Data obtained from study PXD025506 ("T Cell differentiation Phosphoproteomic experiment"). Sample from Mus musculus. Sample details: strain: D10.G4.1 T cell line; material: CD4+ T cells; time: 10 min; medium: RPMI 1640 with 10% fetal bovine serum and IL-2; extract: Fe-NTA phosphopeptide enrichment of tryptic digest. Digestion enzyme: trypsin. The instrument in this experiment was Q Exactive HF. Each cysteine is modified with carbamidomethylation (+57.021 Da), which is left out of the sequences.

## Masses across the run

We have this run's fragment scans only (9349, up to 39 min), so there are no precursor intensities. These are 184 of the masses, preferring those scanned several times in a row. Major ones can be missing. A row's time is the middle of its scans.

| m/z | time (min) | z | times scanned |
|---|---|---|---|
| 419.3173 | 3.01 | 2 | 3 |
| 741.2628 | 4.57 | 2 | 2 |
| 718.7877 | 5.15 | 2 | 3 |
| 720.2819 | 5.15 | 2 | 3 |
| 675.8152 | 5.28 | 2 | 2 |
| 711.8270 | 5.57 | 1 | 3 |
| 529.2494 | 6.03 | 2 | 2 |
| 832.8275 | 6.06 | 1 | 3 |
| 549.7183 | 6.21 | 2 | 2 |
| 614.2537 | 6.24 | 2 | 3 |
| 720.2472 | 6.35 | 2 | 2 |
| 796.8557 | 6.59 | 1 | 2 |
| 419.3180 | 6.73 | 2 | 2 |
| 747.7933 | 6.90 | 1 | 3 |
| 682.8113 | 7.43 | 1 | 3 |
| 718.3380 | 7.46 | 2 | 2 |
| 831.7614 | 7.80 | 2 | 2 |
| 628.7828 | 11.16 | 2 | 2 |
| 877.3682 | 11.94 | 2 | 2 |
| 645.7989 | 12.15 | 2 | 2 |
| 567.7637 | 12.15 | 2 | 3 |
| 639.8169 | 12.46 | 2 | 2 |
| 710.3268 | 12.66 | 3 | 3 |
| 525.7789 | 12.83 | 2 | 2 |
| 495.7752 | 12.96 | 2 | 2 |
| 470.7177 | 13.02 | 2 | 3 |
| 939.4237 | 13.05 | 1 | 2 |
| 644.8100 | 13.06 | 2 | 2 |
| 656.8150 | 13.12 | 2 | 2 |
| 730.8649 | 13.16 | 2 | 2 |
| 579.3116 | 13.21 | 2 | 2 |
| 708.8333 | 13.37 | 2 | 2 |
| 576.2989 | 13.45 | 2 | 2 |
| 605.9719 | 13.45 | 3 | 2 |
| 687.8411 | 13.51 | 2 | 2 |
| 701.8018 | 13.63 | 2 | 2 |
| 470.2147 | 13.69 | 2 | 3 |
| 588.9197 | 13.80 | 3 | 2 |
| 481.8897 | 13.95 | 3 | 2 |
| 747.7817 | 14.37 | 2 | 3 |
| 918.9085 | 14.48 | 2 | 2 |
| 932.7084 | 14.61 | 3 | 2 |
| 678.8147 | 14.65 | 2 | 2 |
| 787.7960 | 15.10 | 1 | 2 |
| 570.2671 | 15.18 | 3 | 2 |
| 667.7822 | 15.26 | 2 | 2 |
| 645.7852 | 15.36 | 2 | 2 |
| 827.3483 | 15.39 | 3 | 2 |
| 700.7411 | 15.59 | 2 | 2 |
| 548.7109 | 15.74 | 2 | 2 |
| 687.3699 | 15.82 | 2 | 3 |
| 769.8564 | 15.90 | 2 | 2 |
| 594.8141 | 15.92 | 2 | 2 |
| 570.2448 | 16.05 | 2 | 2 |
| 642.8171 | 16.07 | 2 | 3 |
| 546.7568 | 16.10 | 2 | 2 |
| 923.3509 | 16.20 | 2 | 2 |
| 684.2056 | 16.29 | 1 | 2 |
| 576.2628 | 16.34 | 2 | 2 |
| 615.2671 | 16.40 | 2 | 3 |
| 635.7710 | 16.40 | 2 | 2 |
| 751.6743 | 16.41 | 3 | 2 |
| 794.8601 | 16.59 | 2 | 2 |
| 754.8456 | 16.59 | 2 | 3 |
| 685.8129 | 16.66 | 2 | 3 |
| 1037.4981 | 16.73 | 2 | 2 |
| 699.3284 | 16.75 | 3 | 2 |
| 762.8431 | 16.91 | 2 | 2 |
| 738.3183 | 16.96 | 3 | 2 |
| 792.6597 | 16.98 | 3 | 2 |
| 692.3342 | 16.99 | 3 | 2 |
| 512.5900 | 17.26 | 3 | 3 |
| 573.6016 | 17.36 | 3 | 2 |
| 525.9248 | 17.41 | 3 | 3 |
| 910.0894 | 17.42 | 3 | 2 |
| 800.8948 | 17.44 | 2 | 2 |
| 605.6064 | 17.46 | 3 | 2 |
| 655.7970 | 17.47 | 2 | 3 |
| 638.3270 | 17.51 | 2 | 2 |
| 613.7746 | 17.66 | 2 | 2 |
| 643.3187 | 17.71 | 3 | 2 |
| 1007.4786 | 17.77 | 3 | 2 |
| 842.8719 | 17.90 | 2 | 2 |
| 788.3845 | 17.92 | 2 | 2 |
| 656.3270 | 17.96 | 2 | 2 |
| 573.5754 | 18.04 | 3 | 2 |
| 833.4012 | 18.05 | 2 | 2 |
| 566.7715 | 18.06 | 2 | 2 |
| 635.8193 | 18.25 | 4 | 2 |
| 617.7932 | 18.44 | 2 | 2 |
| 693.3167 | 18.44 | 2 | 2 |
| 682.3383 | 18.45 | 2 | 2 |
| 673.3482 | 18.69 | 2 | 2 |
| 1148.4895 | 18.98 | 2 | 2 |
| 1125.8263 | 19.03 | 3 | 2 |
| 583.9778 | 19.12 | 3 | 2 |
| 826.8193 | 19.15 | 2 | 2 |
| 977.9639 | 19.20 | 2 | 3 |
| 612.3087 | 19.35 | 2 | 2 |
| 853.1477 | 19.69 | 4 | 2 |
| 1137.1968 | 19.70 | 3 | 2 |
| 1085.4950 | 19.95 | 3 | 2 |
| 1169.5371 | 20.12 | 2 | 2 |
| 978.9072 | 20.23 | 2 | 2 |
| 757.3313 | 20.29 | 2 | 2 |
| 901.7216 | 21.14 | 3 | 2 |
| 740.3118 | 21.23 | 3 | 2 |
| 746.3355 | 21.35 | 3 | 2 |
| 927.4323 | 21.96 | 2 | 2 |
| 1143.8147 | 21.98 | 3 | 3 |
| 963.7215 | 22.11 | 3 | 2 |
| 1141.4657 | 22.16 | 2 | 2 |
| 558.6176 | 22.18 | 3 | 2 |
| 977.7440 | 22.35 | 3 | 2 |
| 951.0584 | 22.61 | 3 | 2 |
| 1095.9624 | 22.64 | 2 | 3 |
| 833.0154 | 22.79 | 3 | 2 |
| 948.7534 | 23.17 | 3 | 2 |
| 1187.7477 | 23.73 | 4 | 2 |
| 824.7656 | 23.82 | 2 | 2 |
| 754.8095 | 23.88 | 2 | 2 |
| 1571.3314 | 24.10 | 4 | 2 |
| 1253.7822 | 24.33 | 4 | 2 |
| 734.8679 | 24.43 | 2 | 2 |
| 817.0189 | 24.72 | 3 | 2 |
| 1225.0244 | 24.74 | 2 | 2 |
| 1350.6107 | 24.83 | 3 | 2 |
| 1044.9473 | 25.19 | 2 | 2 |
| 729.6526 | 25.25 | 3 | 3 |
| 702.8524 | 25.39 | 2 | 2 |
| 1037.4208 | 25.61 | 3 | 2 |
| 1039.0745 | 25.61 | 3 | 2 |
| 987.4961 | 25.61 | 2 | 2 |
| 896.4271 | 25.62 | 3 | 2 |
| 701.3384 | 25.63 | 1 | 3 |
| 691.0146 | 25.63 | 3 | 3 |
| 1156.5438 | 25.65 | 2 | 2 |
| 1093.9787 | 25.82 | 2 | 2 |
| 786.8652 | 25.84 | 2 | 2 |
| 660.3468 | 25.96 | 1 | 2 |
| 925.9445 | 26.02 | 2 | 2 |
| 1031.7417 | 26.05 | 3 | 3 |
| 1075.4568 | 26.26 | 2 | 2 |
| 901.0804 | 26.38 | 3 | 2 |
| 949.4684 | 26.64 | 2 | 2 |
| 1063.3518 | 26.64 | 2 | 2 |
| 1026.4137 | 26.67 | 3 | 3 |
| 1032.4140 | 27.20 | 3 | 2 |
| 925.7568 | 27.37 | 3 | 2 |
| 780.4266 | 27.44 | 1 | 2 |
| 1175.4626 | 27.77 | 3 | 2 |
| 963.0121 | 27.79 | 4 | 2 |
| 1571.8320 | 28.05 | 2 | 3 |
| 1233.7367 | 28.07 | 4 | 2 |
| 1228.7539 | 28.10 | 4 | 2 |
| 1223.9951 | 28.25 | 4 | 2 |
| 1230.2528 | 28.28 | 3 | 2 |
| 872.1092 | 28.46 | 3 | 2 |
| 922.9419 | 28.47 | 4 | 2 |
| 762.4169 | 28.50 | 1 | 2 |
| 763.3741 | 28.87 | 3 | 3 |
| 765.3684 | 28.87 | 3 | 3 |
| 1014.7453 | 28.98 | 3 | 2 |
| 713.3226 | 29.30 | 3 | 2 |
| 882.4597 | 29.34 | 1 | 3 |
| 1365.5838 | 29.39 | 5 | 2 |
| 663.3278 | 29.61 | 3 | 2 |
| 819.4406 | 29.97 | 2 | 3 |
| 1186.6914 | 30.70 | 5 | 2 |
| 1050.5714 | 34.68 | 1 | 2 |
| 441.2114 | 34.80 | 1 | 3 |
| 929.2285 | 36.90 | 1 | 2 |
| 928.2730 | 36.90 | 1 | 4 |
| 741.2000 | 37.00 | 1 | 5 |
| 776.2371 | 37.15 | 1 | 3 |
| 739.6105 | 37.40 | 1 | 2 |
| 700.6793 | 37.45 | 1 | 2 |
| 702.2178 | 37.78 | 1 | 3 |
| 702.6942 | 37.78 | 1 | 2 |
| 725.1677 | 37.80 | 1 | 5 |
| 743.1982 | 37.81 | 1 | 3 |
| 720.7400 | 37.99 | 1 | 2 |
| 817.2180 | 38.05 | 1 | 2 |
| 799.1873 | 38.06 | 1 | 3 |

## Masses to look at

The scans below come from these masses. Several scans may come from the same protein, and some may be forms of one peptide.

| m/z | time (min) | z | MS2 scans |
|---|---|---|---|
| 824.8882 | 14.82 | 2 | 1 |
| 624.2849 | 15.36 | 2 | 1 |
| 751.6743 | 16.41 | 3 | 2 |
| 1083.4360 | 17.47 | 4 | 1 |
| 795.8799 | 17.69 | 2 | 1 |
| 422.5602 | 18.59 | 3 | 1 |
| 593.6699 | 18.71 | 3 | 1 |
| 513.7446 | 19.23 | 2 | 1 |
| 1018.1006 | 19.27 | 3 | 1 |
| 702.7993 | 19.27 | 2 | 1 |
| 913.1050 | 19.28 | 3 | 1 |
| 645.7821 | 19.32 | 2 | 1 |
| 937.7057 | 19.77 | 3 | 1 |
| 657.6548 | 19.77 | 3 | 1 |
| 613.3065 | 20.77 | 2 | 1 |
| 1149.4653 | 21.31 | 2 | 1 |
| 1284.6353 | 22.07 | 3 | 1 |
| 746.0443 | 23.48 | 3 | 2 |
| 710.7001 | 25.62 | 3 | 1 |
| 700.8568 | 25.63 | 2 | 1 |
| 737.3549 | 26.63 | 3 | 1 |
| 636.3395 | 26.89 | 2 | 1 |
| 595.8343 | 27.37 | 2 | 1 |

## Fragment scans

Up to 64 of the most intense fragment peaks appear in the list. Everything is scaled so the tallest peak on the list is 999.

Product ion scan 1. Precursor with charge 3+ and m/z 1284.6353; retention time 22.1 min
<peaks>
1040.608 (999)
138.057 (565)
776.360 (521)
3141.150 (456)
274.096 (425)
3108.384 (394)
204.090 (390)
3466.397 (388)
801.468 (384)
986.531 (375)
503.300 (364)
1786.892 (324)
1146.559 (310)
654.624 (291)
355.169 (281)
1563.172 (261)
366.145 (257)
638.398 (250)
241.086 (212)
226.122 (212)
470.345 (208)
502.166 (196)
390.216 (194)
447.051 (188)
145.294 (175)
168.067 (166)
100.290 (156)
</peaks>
What each peak is: 390.22: y3; 503.30: y4; 801.47: y8; 1040.61: y11; 776.36: y15^2; 638.40: b6; 226.12: int AGP; 355.17: int EPQ
Proposed peptides:
  ALEKPVLAEPQEPAASVDTAGPEPSCS(ph)PAAGAAVLSQR [0.55]
  ALEKPVLAEPQEPAASVDTAGPEPS(ph)CSPAAGAAVLSQR [0.05]
  none of these [0.40]
The peaks do not settle the modification site.
Source protein: Zinc finger CCHC domain-containing protein 8 (Zcchc8, Q9CYA6), if the peptide is right

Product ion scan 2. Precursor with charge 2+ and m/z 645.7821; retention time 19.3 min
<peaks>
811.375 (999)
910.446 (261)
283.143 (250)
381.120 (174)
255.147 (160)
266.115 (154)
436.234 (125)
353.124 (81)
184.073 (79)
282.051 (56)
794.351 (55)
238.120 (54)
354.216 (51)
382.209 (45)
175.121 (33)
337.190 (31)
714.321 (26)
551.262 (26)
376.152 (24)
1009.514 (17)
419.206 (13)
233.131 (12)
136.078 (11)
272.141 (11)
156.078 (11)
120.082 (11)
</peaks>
What each peak is: 175.12: y1; 436.23: y3; 551.26: y4; 714.32: y5; 811.38: y6; 910.45: y7; 1009.51: y8; 282.05: b2; 381.12: b3; 272.14: y2-NH3; 419.21: y3-NH3; 794.35: y6-NH3; 184.07: b2-H3PO4; 283.14: b3-H3PO4; 382.21: b4-H3PO4; 353.12: a3; 376.15: int PYD; 120.08: immonium F; 136.08: immonium Y
Proposed peptides:
  S(ph)NVVPYDFNR [0.99]
Source protein: Receptor-type tyrosine-protein phosphatase C (Ptprc, P06800)

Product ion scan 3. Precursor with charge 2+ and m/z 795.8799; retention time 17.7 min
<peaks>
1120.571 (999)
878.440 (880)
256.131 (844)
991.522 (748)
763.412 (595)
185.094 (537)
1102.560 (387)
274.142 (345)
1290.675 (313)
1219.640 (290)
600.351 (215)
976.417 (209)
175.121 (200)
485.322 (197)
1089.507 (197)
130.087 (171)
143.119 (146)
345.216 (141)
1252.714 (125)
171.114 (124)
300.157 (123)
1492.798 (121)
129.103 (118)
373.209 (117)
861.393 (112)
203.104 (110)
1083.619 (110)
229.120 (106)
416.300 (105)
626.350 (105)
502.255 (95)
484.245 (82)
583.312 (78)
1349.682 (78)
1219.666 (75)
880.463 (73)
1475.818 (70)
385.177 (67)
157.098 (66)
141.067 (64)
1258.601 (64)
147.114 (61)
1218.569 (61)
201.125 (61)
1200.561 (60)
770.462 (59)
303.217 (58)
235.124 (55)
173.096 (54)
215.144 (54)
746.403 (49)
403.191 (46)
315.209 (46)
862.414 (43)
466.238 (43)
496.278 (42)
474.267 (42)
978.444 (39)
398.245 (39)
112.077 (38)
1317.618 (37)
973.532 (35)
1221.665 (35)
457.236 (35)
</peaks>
What each peak is: 175.12: y1; 303.22: y2; 416.30: y3; 861.39: y6; 976.42: y7; 1089.51: y8; 1317.62: y10; 203.10: b2; 274.14: b3; 373.21: b4; 502.26: b5; 485.32: y4-H3PO4; 600.35: y5-H3PO4; 763.41: y6-H3PO4; 878.44: y7-H3PO4; 991.52: y8-H3PO4; 1120.57: y9-H3PO4; 1219.64: y10-H3PO4; 1290.68: y11-H3PO4; 185.09: b2-H2O; 256.13: b3-H2O; 484.25: b5-H2O; 345.22: a4; 143.12: int AV-CO; 171.11: int AV; 201.13: int VE-CO; 229.12: int VE; 300.16: int AVE; 457.24: int VEID
Proposed peptides:
  TTAVEIDYDS(ph)LKR [0.99]
Source protein: FYN-binding protein 1 (Fyb1, O35601)

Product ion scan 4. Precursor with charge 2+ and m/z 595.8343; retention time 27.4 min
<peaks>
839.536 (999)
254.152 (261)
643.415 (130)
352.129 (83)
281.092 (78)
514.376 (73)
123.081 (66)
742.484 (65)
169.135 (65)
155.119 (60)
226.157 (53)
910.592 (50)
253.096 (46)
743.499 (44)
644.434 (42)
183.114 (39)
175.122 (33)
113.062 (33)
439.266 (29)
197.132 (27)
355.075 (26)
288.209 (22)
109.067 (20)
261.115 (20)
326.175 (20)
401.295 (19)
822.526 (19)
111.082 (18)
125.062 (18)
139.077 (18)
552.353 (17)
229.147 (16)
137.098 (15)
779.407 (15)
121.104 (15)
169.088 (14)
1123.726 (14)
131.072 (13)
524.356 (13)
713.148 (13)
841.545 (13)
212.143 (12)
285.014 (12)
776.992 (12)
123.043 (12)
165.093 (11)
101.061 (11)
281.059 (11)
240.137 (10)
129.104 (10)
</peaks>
What each peak is: 175.12: y1; 288.21: y2; 401.30: y3; 514.38: y4; 643.42: y5; 742.48: y6; 839.54: y7; 910.59: y8; 281.09: b2; 352.13: b3; 822.53: y7-NH3; 183.11: b2-H3PO4; 254.15: b3-H3PO4; 253.10: a2; 326.18: int PVE
Proposed peptides:
  S(ph)LAPVELLLR [0.99]
Source protein: Serine/threonine-protein kinase N1 (Pkn1, P70268)

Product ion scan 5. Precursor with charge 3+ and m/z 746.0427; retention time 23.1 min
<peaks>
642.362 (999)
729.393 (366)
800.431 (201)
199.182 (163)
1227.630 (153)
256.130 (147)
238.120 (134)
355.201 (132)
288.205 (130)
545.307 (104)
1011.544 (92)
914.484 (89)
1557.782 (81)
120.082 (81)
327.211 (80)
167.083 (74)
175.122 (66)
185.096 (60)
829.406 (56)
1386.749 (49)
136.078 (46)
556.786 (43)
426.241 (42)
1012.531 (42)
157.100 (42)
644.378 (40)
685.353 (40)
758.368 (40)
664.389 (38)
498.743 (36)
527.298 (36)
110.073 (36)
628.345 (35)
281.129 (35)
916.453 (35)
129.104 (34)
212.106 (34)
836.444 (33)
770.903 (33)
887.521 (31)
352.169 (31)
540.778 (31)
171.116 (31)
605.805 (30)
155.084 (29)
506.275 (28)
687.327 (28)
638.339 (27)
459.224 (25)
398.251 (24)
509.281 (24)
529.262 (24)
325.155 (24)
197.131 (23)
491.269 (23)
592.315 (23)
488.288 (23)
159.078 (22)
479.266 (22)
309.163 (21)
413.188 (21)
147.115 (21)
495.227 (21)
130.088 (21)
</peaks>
What each peak is: 175.12: y1; 288.21: y2; 488.29: y4; 545.31: y5; 642.36: y6; 729.39: y7; 800.43: y8; 914.48: y9; 506.28: y10^2; 527.30: y5-H2O; 540.78: y11-H3PO4^2; 1227.63: y12-H3PO4; 1557.78: y16-H3PO4; 199.18: a2; 155.08: int PG; 159.08: int SA; 171.12: int AV; 212.11: int PN; 238.12: int PSA-H2O; 256.13: int PSA; 355.20: int PSAV; 426.24: int PSAVA; 120.08: immonium F
Proposed peptides:
  LIPSAVATGTFS(ph)PNASPGAEIR [0.99]
Source protein: Serine/threonine-protein kinase N1 (Pkn1, P70268)

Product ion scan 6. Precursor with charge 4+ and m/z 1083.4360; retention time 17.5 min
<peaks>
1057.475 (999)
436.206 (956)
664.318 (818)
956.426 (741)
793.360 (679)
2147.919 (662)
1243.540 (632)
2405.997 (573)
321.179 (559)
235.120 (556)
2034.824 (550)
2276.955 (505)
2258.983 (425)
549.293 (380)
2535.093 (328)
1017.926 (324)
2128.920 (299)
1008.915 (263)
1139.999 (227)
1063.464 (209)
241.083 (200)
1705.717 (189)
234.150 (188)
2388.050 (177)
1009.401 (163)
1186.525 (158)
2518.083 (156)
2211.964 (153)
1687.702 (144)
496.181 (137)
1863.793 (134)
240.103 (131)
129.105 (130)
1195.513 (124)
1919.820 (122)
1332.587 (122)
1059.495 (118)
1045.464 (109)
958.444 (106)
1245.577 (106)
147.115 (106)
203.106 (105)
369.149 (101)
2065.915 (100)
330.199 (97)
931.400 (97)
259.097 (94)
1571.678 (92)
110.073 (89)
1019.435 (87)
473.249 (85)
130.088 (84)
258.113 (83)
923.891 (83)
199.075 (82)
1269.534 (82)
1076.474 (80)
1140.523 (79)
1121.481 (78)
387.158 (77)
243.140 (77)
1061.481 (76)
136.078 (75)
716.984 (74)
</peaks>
What each peak is: 147.12: y1; 234.15: y2; 321.18: y3; 436.21: y4; 549.29: y5; 664.32: y6; 793.36: y7; 956.43: y8; 1057.48: y9; 1186.53: y10; 1243.54: y11; 235.12: b2; 1063.46: b9; 1705.72: b15; 1863.79: b17; 2034.82: b19; 1017.93: b19^2; 2147.92: b20; 2276.96: b21; 2406.00: b22; 2535.09: b23; 931.40: b25^3; 129.11: y1-H2O; 130.09: y1-NH3; 330.20: b3-H2O; 1687.70: b15-H2O; 923.89: b17-NH3^2; 1008.92: b19-H2O^2; 1009.40: b19-NH3^2; 2258.98: b21-H2O; 110.07: immonium H; 136.08: immonium Y
Proposed peptides:
  HPINDENQDGVM(ox)HSDGTGNLEEEQES(ph)EGETYEDIDSSK [0.95]
Source protein: FYN-binding protein 1 (Fyb1, O35601)

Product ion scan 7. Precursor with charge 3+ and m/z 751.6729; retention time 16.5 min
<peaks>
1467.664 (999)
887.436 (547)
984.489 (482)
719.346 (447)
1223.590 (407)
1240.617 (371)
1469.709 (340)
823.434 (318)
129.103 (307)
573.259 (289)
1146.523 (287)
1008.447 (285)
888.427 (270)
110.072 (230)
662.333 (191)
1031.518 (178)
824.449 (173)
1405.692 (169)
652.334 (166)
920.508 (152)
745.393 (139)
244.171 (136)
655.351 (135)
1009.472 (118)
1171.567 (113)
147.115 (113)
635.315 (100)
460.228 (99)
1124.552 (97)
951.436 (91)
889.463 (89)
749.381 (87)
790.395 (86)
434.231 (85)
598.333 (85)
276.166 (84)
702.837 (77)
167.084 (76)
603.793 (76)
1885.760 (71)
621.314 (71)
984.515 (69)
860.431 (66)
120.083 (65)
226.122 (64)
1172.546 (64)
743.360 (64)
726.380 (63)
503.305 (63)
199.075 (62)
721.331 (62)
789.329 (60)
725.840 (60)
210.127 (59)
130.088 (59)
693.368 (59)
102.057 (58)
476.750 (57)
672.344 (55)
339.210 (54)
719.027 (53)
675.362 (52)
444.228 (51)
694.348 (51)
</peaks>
What each peak is: 147.12: y1; 244.17: y2; 662.33: y6; 719.35: y7; 790.40: y8; 887.44: y9; 444.23: y9^2; 984.49: y10; 503.31: b4; 860.43: b7; 129.10: y1-H2O; 130.09: y1-NH3; 460.23: y4-H2O; 655.35: y7-CH4SO; 726.38: y8-CH4SO; 823.43: y9-CH4SO; 1124.55: y12-H3PO4; 226.12: b2-NH3; 339.21: b3-NH3; 1171.57: b11-H3PO4; 719.03: prec-H3PO4^3; 120.08: immonium F
Proposed peptides:
  KNLFDNQGNAS(ph)PPAGPSSM(ox)PK [0.90]
Source protein: FYN-binding protein 1 (Fyb1, O35601)

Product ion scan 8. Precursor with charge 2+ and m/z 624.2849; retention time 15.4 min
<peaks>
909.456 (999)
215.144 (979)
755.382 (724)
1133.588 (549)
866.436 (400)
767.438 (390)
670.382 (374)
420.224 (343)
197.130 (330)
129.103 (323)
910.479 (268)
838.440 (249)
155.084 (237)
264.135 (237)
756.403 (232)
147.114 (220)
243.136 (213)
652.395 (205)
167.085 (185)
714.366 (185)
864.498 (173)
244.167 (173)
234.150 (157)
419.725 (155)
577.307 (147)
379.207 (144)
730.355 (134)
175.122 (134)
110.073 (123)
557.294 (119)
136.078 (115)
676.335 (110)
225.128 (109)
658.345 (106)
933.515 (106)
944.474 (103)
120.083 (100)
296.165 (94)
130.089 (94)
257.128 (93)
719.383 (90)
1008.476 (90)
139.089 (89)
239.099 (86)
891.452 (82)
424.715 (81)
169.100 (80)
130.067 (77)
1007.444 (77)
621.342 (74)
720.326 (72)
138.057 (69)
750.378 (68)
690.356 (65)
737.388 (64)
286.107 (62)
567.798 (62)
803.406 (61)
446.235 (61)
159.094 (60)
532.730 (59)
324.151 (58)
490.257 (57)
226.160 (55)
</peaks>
What each peak is: 147.11: y1; 244.17: y2; 670.38: y6; 767.44: y7; 864.50: y8; 129.10: y1-H2O; 130.09: y1-NH3; 933.52: y9-H3PO4; 286.11: b3-H3PO4; 690.36: b7-H3PO4
Proposed peptides:
  SES(ph)PPPLSEPK [0.70]
  S(ph)ESPPPLSEPK [0.20]
The peaks do not settle the modification site.
Source protein: Bromodomain-containing protein 3 (Brd3, Q8K2F0)

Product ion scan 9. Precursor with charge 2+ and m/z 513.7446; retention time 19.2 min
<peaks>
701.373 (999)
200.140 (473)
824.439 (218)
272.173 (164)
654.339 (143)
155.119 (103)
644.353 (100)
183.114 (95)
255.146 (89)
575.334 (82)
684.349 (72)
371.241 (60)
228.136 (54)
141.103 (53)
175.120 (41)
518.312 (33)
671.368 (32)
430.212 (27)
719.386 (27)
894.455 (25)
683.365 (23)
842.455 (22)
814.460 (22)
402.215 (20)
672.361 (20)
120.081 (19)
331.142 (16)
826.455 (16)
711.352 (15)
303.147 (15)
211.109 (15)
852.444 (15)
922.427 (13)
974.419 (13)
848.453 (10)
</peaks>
What each peak is: 175.12: y1; 272.17: y2; 371.24: y3; 518.31: y4; 575.33: y5; 228.14: b2; 255.15: y2-NH3; 644.35: y6-H3PO4; 701.37: y7-H3PO4; 814.46: y8-H3PO4; 211.11: b2-NH3; 200.14: a2; 120.08: immonium F
Proposed peptides:
  NIGS(ph)GFVPR [0.99]
Source protein: Mitogen-activated protein kinase kinase kinase 8 (Map3k8, Q07174)

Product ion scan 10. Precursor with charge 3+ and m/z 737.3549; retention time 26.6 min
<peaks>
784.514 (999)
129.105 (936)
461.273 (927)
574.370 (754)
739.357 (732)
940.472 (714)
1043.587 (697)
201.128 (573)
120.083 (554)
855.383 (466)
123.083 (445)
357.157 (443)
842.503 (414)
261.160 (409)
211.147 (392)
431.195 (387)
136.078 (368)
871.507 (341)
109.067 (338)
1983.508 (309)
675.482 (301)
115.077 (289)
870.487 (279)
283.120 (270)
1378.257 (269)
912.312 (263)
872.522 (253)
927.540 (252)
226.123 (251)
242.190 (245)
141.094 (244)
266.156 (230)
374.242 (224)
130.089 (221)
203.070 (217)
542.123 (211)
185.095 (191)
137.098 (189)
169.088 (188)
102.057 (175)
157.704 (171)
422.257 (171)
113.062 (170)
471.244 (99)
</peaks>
What each peak is: 261.16: y2; 374.24: y3; 461.27: y4; 574.37: y5; 784.51: y7; 1043.59: y10; 242.19: b2; 129.11: y1-H2O; 130.09: y1-NH3; 855.38: b7-H3PO4; 102.06: immonium E; 120.08: immonium F
Proposed peptides:
  KLS(ph)FTES(ph)LTGDSPLLSLNK [0.35]
  KLSFT(ph)ES(ph)LTGDSPLLSLNK [0.25]
  KLS(ph)FT(ph)ESLTGDSPLLSLNK [0.20]
  none of these [0.20]
The peaks do not settle the modification site.
Source protein: Nuclear factor NF-kappa-B p105 subunit (Nfkb1, P25799), if the peptide is right

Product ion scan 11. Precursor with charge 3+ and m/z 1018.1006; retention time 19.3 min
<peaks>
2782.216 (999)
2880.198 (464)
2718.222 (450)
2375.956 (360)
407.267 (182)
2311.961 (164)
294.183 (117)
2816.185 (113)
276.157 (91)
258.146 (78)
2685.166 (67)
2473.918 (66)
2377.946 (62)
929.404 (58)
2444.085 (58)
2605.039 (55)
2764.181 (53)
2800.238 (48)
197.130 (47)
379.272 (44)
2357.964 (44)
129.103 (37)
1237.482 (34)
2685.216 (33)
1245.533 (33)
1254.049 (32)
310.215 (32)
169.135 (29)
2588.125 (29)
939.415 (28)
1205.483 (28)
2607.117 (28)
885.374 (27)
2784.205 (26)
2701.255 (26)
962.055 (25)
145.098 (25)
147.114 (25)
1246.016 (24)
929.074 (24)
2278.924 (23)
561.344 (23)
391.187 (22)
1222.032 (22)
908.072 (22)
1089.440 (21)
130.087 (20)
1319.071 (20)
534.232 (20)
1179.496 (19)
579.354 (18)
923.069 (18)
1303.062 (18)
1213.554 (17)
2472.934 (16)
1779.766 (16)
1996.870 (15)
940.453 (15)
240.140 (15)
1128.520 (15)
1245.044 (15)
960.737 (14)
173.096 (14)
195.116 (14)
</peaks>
What each peak is: 147.11: y1; 276.16: y2; 391.19: y3; 885.37: y7; 2473.92: y20; 1237.48: y20^2; 2880.20: y24; 960.74: y24^3; 173.10: b2; 579.35: b6; 129.10: y1-H2O; 130.09: y1-NH3; 258.15: y2-H2O; 1089.44: y18-H3PO4^2; 2278.92: y19-H3PO4; 2375.96: y20-H3PO4; 1205.48: y20-CH4SO^2; 2588.13: y22-H3PO4; 2685.17: y23-H3PO4; 2782.22: y24-H3PO4; 561.34: b6-H2O; 145.10: a2; 169.14: int PV-CO; 195.12: int PP; 197.13: int PV; 294.18: int PPV; 310.22: int PVL; 407.27: int PPVL
Proposed peptides:
  TAPPVLPTGYDS(ph)EEEEESRPM(ox)SYDEK [0.65]
  TAPPVLPTGYDSEEEEES(ph)RPM(ox)SYDEK [0.20]
  TAPPVLPT(ph)GYDSEEEEESRPM(ox)SYDEK [0.05]
The peaks do not settle the modification site.
Source protein: Bromodomain-containing protein 2 (Brd2, Q7JJ13)

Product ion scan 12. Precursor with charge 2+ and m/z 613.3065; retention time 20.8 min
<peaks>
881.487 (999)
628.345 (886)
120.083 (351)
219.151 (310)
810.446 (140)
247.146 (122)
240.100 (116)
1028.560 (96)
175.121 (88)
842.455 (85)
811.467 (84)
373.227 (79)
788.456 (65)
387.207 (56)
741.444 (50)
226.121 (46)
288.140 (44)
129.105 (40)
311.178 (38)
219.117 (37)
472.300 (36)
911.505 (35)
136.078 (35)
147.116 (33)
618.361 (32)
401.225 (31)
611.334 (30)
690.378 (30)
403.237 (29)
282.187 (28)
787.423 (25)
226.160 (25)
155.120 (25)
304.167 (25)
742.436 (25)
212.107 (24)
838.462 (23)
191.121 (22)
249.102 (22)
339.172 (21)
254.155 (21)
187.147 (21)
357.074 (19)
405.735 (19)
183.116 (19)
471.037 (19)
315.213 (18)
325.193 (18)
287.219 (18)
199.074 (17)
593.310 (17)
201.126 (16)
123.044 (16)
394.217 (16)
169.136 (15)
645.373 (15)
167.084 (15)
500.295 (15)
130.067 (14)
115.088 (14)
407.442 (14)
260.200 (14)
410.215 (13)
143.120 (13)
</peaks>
What each peak is: 175.12: y1; 304.17: y2; 403.24: y3; 628.35: y5; 741.44: y6; 247.15: b2; 810.45: y7-H3PO4; 405.74: y7-H3PO4^2; 881.49: y8-H3PO4; 1028.56: y9-H3PO4; 387.21: b4-H3PO4; 500.30: b5-H3PO4; 219.15: a2; 191.12: int FA-CO; 219.12: int FA; 226.12: int PQ; 120.08: immonium F
Proposed peptides:
  VFAS(ph)LPQVER [0.99]
Source protein: WD repeat-containing protein 1 (Wdr1, O88342)

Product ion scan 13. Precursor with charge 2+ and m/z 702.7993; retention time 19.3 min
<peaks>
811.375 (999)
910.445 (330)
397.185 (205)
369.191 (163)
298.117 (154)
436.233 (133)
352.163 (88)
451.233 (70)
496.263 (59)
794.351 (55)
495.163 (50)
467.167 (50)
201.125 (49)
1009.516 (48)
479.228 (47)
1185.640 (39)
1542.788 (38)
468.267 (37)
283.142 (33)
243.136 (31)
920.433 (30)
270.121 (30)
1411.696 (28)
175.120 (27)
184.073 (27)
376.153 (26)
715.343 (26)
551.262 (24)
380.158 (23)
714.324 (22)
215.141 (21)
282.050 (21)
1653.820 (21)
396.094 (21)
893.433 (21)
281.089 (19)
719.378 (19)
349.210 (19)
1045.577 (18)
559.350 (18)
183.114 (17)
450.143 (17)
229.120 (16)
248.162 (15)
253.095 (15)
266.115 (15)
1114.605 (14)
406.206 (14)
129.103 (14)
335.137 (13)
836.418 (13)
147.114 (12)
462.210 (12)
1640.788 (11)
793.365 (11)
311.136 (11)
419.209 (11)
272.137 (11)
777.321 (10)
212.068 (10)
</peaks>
Relative to scan 2, this peptide measures about 114.03 Da heavier. Shared peaks include that scan's y1, y3, y4, y5, y6, y7 and y8. Shifted by that mass: scan 2's b2 to 396.09 (b3 here), b3 to 495.16 (b4 here).
What each peak is: 175.12: y1; 436.23: y3; 551.26: y4; 714.32: y5; 811.38: y6; 910.45: y7; 1009.52: y8; 282.05: b2; 396.09: b3; 495.16: b4; 272.14: y2-NH3; 419.21: y3-NH3; 793.37: y6-H2O; 794.35: y6-NH3; 184.07: b2-H3PO4; 298.12: b3-H3PO4; 397.19: b4-H3PO4; 467.17: a4; 376.15: int PYD
Proposed peptides:
  NS(ph)NVVPYDFNR [0.90]
Source protein: Receptor-type tyrosine-protein phosphatase C (Ptprc, P06800)

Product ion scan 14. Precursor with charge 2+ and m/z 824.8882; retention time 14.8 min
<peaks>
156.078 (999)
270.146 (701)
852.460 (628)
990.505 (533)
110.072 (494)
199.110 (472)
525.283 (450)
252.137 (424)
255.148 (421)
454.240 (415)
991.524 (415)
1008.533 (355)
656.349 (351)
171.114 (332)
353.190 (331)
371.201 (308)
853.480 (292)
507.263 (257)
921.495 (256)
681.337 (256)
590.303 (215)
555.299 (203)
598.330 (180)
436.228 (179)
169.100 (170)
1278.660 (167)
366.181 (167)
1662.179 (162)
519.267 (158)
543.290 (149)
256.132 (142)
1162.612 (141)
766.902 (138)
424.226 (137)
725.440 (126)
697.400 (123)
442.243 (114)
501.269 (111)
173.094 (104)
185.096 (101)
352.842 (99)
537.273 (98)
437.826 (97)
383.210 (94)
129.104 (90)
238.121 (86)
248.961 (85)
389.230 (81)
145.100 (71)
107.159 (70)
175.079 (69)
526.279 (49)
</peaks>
What each peak is: 156.08: y1; 255.15: y2; 383.21: y3; 454.24: y4; 555.30: y5; 656.35: y6; 852.46: y8; 199.11: b2; 270.15: b3; 371.20: b4; 543.29: b6; 366.18: y3-NH3; 537.27: y5-H2O; 921.50: y9-H3PO4; 1008.53: y10-H3PO4; 252.14: b3-H2O; 353.19: b4-H2O; 171.11: a2; 145.10: int AT-CO; 169.10: int PA; 173.09: int AT; 598.33: int PVTTAQ; 110.07: immonium H
Proposed peptides:
  TPATTASS(ph)PVTTAQVH [0.95]
  TPATTAS(ph)SPVTTAQVH [0.05]
The peaks do not settle the modification site.
Source protein: Nuclear factor NF-kappa-B p105 subunit (Nfkb1, P25799)

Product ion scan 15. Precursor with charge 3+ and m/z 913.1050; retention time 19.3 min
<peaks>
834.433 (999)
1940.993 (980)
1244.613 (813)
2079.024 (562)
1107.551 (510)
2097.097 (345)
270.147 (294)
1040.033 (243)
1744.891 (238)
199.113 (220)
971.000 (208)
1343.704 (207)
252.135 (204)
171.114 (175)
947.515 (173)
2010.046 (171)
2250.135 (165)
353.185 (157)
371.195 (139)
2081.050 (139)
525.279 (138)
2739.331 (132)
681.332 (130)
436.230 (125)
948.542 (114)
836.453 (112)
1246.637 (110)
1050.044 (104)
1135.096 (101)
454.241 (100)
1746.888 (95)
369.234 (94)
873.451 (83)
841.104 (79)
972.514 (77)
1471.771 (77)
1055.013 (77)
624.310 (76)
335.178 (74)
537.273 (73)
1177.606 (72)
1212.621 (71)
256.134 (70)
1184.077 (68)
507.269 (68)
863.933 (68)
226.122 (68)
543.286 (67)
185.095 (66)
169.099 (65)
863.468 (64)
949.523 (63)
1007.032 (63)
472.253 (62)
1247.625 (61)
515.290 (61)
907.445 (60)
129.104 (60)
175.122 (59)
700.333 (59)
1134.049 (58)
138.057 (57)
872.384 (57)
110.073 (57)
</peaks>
Relative to scan 14, this peptide measures about 1088.53 Da heavier. The peaks in common include scan 14's b2, b3, b4 and b6. Moved by the same mass: scan 14's y1 to 1244.61 (y11 here), y2 to 1343.70 (y12 here), y3 to 1471.77 (y13 here), y6 to 1744.89 (y16 here), y8 to 1940.99 (y18 here).
What each peak is: 175.12: y1; 537.27: y5; 624.31: y6; 834.43: y8; 947.52: y9; 1107.55: y10; 1244.61: y11; 1343.70: y12; 1471.77: y13; 1744.89: y16; 1940.99: y18; 971.00: y18^2; 1184.08: y22^2; 199.11: b2; 270.15: b3; 371.20: b4; 543.29: b6; 863.93: y16-H2O^2; 2010.05: y19-H3PO4; 1135.10: y22-H3PO4^2; 252.14: b3-H2O; 353.19: b4-H2O; 454.24: b5-H2O; 525.28: b6-H2O; 171.11: a2; 907.45: prec-NH3^3; 169.10: int PA; 110.07: immonium H
Proposed peptides:
  TPATTASS(ph)PVTTAQVHCLPLSSSSTR [0.80]
  TPATTAS(ph)SPVTTAQVHCLPLSSSSTR [0.10]
The peaks do not settle the modification site.
Source protein: Nuclear factor NF-kappa-B p105 subunit (Nfkb1, P25799)

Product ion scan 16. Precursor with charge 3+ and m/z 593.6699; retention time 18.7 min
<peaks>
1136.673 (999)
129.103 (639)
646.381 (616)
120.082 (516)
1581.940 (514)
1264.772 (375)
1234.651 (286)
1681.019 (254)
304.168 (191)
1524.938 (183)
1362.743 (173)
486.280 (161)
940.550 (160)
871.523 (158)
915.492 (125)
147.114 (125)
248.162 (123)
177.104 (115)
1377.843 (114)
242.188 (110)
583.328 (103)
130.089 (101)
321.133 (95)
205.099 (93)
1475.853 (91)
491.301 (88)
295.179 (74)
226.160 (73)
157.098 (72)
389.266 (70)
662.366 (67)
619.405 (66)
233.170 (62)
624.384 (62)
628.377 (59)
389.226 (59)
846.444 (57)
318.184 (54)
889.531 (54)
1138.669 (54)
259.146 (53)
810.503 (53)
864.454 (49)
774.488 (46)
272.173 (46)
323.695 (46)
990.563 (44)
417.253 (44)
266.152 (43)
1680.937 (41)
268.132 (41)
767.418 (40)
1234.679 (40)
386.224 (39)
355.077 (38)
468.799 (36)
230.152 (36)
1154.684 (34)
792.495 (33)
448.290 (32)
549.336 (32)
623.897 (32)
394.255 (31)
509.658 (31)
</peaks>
What each peak is: 147.11: y1; 248.16: y2; 549.34: y5; 646.38: y6; 323.70: y6^2; 774.49: y7; 871.52: y8; 1234.65: y11; 1362.74: y12; 1475.85: y13; 157.10: b2; 304.17: b3; 417.25: b4; 130.09: y1-NH3; 230.15: y2-H2O; 628.38: y6-H2O; 940.55: y9-H3PO4; 1136.67: y11-H3PO4; 1264.77: y12-H3PO4; 1377.84: y13-H3PO4; 1524.94: y14-H3PO4; 1581.94: y15-H3PO4; 624.38: b6-H2O; 810.50: b8-H3PO4; 129.10: a2; 177.10: int GF-CO; 205.10: int GF; 242.19: int LK; 318.18: int GFL; 120.08: immonium F
Proposed peptides:
  VGFLKPVS(ph)PKPTSLTK [0.99]
Source protein: FYN-binding protein 1 (Fyb1, O35601)

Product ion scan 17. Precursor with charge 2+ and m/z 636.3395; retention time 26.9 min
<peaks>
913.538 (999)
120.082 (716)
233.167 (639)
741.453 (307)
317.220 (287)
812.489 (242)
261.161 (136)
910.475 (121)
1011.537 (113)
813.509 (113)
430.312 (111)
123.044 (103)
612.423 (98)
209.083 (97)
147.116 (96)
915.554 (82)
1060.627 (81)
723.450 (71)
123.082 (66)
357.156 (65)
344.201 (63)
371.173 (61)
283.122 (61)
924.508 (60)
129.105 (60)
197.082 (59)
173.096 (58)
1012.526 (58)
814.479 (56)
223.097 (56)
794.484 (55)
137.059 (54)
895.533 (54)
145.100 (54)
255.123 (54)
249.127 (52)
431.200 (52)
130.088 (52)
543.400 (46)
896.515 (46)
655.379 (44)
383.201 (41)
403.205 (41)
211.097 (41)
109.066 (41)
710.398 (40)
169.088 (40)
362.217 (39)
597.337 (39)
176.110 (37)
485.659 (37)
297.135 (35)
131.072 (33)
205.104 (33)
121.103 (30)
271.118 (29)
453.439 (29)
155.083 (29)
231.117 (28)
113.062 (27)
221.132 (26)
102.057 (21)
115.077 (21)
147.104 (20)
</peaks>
What each peak is: 317.22: y3; 710.40: y6; 910.48: y8; 261.16: b2; 130.09: y1-NH3; 741.45: y7-H3PO4; 812.49: y8-H3PO4; 913.54: y9-H3PO4; 344.20: b3-H2O; 233.17: a2; 102.06: immonium E; 120.08: immonium F
Proposed peptides:
  LFTAES(ph)LIGLK [0.99]
Source protein: Coatomer subunit delta (Arcn1, Q5XJY5)

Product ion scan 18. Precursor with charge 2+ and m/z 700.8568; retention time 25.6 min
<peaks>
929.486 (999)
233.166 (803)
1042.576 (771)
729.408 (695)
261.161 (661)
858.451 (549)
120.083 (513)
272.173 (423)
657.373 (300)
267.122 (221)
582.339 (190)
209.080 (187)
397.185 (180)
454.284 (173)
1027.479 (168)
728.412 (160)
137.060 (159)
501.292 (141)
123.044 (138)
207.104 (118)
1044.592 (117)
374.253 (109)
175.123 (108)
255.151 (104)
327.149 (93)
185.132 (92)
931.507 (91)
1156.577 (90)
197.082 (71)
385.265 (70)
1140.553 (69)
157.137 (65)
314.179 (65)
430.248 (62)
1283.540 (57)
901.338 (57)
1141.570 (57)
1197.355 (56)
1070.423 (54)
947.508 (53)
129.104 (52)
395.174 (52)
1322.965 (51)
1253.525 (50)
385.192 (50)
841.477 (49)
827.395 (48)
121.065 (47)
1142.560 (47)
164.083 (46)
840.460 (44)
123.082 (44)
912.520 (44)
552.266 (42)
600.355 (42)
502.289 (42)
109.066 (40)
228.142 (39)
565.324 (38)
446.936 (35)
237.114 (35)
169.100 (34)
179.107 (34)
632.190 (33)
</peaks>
What each peak is: 175.12: y1; 272.17: y2; 827.40: y6; 1140.55: y9; 261.16: b2; 454.28: y4-H3PO4; 582.34: y5-H3PO4; 729.41: y6-H3PO4; 858.45: y7-H3PO4; 929.49: y8-H3PO4; 1042.58: y9-H3PO4; 233.17: a2; 120.08: immonium F
Proposed peptides:
  LFLAEFQS(ph)IPR [0.99]
Source protein: Receptor-type tyrosine-protein phosphatase C (Ptprc, P06800)

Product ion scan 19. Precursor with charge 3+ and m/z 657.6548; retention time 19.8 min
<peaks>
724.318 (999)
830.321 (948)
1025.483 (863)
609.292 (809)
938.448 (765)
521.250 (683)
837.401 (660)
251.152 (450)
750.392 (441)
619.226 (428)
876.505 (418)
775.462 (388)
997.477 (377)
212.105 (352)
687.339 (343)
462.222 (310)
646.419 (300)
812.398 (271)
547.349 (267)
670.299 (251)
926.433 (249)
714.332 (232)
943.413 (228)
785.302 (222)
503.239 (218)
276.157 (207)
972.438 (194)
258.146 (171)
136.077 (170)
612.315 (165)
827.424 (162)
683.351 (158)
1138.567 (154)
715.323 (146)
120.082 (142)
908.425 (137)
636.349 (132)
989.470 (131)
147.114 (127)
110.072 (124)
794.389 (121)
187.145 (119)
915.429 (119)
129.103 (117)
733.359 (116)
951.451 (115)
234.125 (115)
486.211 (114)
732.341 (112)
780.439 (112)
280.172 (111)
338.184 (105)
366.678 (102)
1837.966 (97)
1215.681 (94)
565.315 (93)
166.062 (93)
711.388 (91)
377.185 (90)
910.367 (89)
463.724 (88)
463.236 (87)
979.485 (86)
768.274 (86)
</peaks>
What each peak is: 147.11: y1; 547.35: y5; 646.42: y6; 775.46: y7; 876.51: y8; 910.37: b8; 129.10: y1-H2O; 612.32: b6-H3PO4; 683.35: b7-H3PO4; 812.40: b8-H3PO4; 926.43: b9-H3PO4; 463.72: b9-H3PO4^2; 997.48: b10-H3PO4
Proposed peptides:
  S(ph)SLRGEAENATEVSTVLK [0.75]
  SS(ph)LRGEAENATEVSTVLK [0.25]
The peaks do not settle the modification site.
Source protein: Serine/threonine-protein kinase N1 (Pkn1, P70268)

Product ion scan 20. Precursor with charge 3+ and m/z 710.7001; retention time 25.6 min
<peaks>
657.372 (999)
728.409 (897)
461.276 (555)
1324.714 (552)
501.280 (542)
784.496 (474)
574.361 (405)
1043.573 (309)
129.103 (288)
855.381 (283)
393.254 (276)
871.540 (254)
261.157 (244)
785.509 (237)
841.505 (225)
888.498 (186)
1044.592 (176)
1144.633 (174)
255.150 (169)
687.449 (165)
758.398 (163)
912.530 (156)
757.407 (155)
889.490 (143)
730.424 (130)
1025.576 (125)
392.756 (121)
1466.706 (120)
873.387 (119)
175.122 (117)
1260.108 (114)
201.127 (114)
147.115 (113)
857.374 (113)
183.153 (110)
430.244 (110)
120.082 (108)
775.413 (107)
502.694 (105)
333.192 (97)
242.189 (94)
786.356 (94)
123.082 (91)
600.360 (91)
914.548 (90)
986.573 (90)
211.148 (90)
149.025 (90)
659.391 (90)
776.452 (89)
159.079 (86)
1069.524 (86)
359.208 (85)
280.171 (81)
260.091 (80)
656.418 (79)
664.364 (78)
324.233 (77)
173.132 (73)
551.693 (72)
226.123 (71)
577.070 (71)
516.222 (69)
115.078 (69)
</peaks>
What each peak is: 147.12: y1; 261.16: y2; 461.28: y4; 574.36: y5; 687.45: y6; 784.50: y7; 392.76: y7^2; 871.54: y8; 986.57: y9; 1043.57: y10; 1144.63: y11; 242.19: b2; 786.36: b6; 873.39: b7; 129.10: y1-H2O; 1025.58: y10-H2O; 664.36: y13-NH3^2; 728.41: y14-H2O^2; 280.17: b5-H3PO4^2; 775.41: b7-H3PO4; 855.38: b7-H2O; 888.50: b8-H3PO4; 1069.52: b9-H2O; 260.09: int GDS; 324.23: int PLL; 120.08: immonium F
Proposed peptides:
  KLS(ph)FTESLTGDSPLLSLNK [0.70]
  KLSFT(ph)ESLTGDSPLLSLNK [0.25]
The peaks do not settle the modification site.
Source protein: Nuclear factor NF-kappa-B p105 subunit (Nfkb1, P25799)

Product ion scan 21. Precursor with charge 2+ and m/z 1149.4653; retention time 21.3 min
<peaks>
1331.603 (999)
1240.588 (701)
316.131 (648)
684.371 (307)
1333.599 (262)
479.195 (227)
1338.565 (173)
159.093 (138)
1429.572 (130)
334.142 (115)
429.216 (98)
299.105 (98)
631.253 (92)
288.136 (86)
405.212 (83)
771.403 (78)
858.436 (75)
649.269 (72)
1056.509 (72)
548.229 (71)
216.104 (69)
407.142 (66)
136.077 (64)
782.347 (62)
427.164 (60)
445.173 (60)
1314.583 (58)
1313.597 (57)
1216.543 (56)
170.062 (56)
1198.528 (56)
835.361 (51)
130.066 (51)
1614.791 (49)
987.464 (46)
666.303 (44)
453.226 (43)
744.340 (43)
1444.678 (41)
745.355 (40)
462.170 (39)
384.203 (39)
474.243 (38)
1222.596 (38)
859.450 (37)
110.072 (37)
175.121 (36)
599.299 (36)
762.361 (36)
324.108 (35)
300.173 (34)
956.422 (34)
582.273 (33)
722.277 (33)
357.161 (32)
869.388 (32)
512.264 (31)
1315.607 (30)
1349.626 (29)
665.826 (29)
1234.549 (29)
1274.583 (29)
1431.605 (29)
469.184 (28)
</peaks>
What each peak is: -
Proposed peptides: no confident match

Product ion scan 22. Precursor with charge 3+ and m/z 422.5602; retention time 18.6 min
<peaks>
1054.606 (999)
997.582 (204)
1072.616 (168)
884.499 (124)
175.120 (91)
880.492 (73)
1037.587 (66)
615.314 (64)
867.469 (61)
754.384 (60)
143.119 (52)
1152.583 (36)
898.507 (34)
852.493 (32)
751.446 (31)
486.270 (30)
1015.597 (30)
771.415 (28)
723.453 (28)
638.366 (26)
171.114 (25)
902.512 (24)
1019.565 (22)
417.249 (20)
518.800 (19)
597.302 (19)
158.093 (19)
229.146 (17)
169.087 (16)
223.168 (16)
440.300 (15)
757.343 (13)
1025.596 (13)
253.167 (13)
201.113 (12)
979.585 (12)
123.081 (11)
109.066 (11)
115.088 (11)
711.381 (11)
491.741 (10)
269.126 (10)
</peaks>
What each peak is: 175.12: y1; 417.25: y3; 491.74: y7^2; 1152.58: y9; 171.11: b2; 158.09: y1-NH3; 486.27: y4-H3PO4; 615.31: y5-H3PO4; 771.42: y6-H3PO4; 884.50: y7-H3PO4; 997.58: y8-H3PO4; 1054.61: y9-H3PO4; 751.45: b7-H3PO4; 143.12: a2; 440.30: int GLLR
Proposed peptides:
  LGLLRES(ph)LER [0.99]
Source protein: Serine/threonine-protein kinase N1 (Pkn1, P70268)

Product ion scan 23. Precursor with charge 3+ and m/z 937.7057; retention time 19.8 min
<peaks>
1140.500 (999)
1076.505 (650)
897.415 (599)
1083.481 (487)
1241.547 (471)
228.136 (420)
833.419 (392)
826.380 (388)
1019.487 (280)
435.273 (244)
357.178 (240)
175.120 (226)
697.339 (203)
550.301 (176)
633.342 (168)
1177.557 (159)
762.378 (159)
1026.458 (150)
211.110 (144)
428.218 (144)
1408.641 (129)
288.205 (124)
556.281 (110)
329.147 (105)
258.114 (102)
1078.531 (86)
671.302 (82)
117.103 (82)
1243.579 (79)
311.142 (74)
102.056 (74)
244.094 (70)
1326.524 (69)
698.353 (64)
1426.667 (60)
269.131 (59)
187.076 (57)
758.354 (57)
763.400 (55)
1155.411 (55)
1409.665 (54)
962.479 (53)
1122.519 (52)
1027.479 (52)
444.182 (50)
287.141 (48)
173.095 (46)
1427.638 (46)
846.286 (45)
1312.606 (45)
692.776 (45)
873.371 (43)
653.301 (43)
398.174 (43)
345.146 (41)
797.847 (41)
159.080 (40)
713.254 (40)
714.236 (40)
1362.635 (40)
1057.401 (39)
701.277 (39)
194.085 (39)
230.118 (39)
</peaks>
What each peak is: 175.12: y1; 288.21: y2; 435.27: y3; 550.30: y4; 697.34: y5; 826.38: y6; 897.42: y7; 1026.46: y8; 1083.48: y9; 1140.50: y10; 1241.55: y11; 1312.61: y12; 228.14: b2; 357.18: b3; 428.22: b4; 556.28: b5; 671.30: b6; 873.37: b8; 633.34: y5-CH4SO; 762.38: y6-CH4SO; 833.42: y7-CH4SO; 1019.49: y9-CH4SO; 1076.51: y10-CH4SO; 1177.56: y11-CH4SO; 1362.64: y14-CH4SO; 1408.64: y14-H2O; 211.11: b2-NH3; 653.30: b6-H2O; 1057.40: b10-H2O; 244.09: int QD; 329.15: int QEA; 102.06: immonium E
Proposed peptides:
  VQEAQDSDSDT(ph)EGGATGGEAEM(ox)DFLR [0.45]
  VQEAQDSDS(ph)DTEGGATGGEAEM(ox)DFLR [0.45]
  VQEAQDS(ph)DSDTEGGATGGEAEM(ox)DFLR [0.10]
The peaks do not settle the modification site.
Source protein: NAD-dependent protein deacetylase sirtuin-2 (Sirt2, Q8VDQ8)

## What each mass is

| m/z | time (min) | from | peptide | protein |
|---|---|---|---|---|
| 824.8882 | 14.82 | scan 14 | TPATTASS(ph)PVTTAQVH (site uncertain) | Nfkb1 |
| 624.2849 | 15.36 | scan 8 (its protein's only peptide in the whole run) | SES(ph)PPPLSEPK (site uncertain) | Brd3 (rests on one peptide) |
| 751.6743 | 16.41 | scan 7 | KNLFDNQGNAS(ph)PPAGPSSM(ox)PK | Fyb1 |
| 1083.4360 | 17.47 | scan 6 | HPINDENQDGVM(ox)HSDGTGNLEEEQES(ph)EGETYEDIDSSK | Fyb1 |
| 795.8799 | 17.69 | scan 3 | TTAVEIDYDS(ph)LKR | Fyb1 |
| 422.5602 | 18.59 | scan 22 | LGLLRES(ph)LER | Pkn1 |
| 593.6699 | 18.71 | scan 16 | VGFLKPVS(ph)PKPTSLTK | Fyb1 |
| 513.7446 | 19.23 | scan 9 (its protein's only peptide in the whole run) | NIGS(ph)GFVPR | Map3k8 (rests on one peptide) |
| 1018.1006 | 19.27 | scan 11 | TAPPVLPTGYDS(ph)EEEEESRPM(ox)SYDEK (site uncertain) | Brd2 |
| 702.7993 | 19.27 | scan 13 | NS(ph)NVVPYDFNR | Ptprc |
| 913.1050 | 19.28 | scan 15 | TPATTASS(ph)PVTTAQVHCLPLSSSSTR (site uncertain) | Nfkb1 |
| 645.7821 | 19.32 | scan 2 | S(ph)NVVPYDFNR | Ptprc |
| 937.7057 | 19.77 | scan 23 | VQEAQDSDSDT(ph)EGGATGGEAEM(ox)DFLR (site uncertain) | Sirt2 |
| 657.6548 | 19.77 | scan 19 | S(ph)SLRGEAENATEVSTVLK (site uncertain) | Pkn1 |
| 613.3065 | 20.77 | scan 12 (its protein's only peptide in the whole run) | VFAS(ph)LPQVER | Wdr1 (rests on one peptide) |
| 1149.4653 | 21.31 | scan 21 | unassigned | - |
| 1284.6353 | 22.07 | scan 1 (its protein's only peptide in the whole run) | ALEKPVLAEPQEPAASVDTAGPEPSCS(ph)PAAGAAVLSQR (uncertain) | Zcchc8, if the peptide is right (rests on one peptide) |
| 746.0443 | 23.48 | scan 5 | LIPSAVATGTFS(ph)PNASPGAEIR | Pkn1 |
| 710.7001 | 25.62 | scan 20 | KLS(ph)FTESLTGDSPLLSLNK (site uncertain) | Nfkb1 |
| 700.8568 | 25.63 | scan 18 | LFLAEFQS(ph)IPR | Ptprc |
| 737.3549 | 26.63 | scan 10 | KLS(ph)FTES(ph)LTGDSPLLSLNK (only a guess) | Nfkb1, if the peptide is right |
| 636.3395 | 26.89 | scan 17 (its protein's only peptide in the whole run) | LFTAES(ph)LIGLK | Arcn1 (rests on one peptide) |
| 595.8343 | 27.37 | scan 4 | S(ph)LAPVELLLR | Pkn1 |

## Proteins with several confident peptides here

- Scans 2, 13 and 18: 3 peptides of Receptor-type tyrosine-protein phosphatase C (Ptprc, P06800). These scans cover residues 641-651 and 963-973 of its 1293 residues.
- Scans 3, 6, 7 and 16: 4 peptides of FYN-binding protein 1 (Fyb1, O35601). These scans cover residues 36-56, 107-122, 420-457 and 552-564 of its 819 residues.
- Scans 4, 5, 19 and 22: 4 peptides of Serine/threonine-protein kinase N1 (Pkn1, P70268). These scans cover residues 69-78, 267-276, 382-399 and 525-546 of its 946 residues.
- Scans 14, 15 and 20: 3 peptides of Nuclear factor NF-kappa-B p105 subunit (Nfkb1, P25799). These scans cover residues 890-915 and 938-956 of its 971 residues. Scan 10 may belong here too.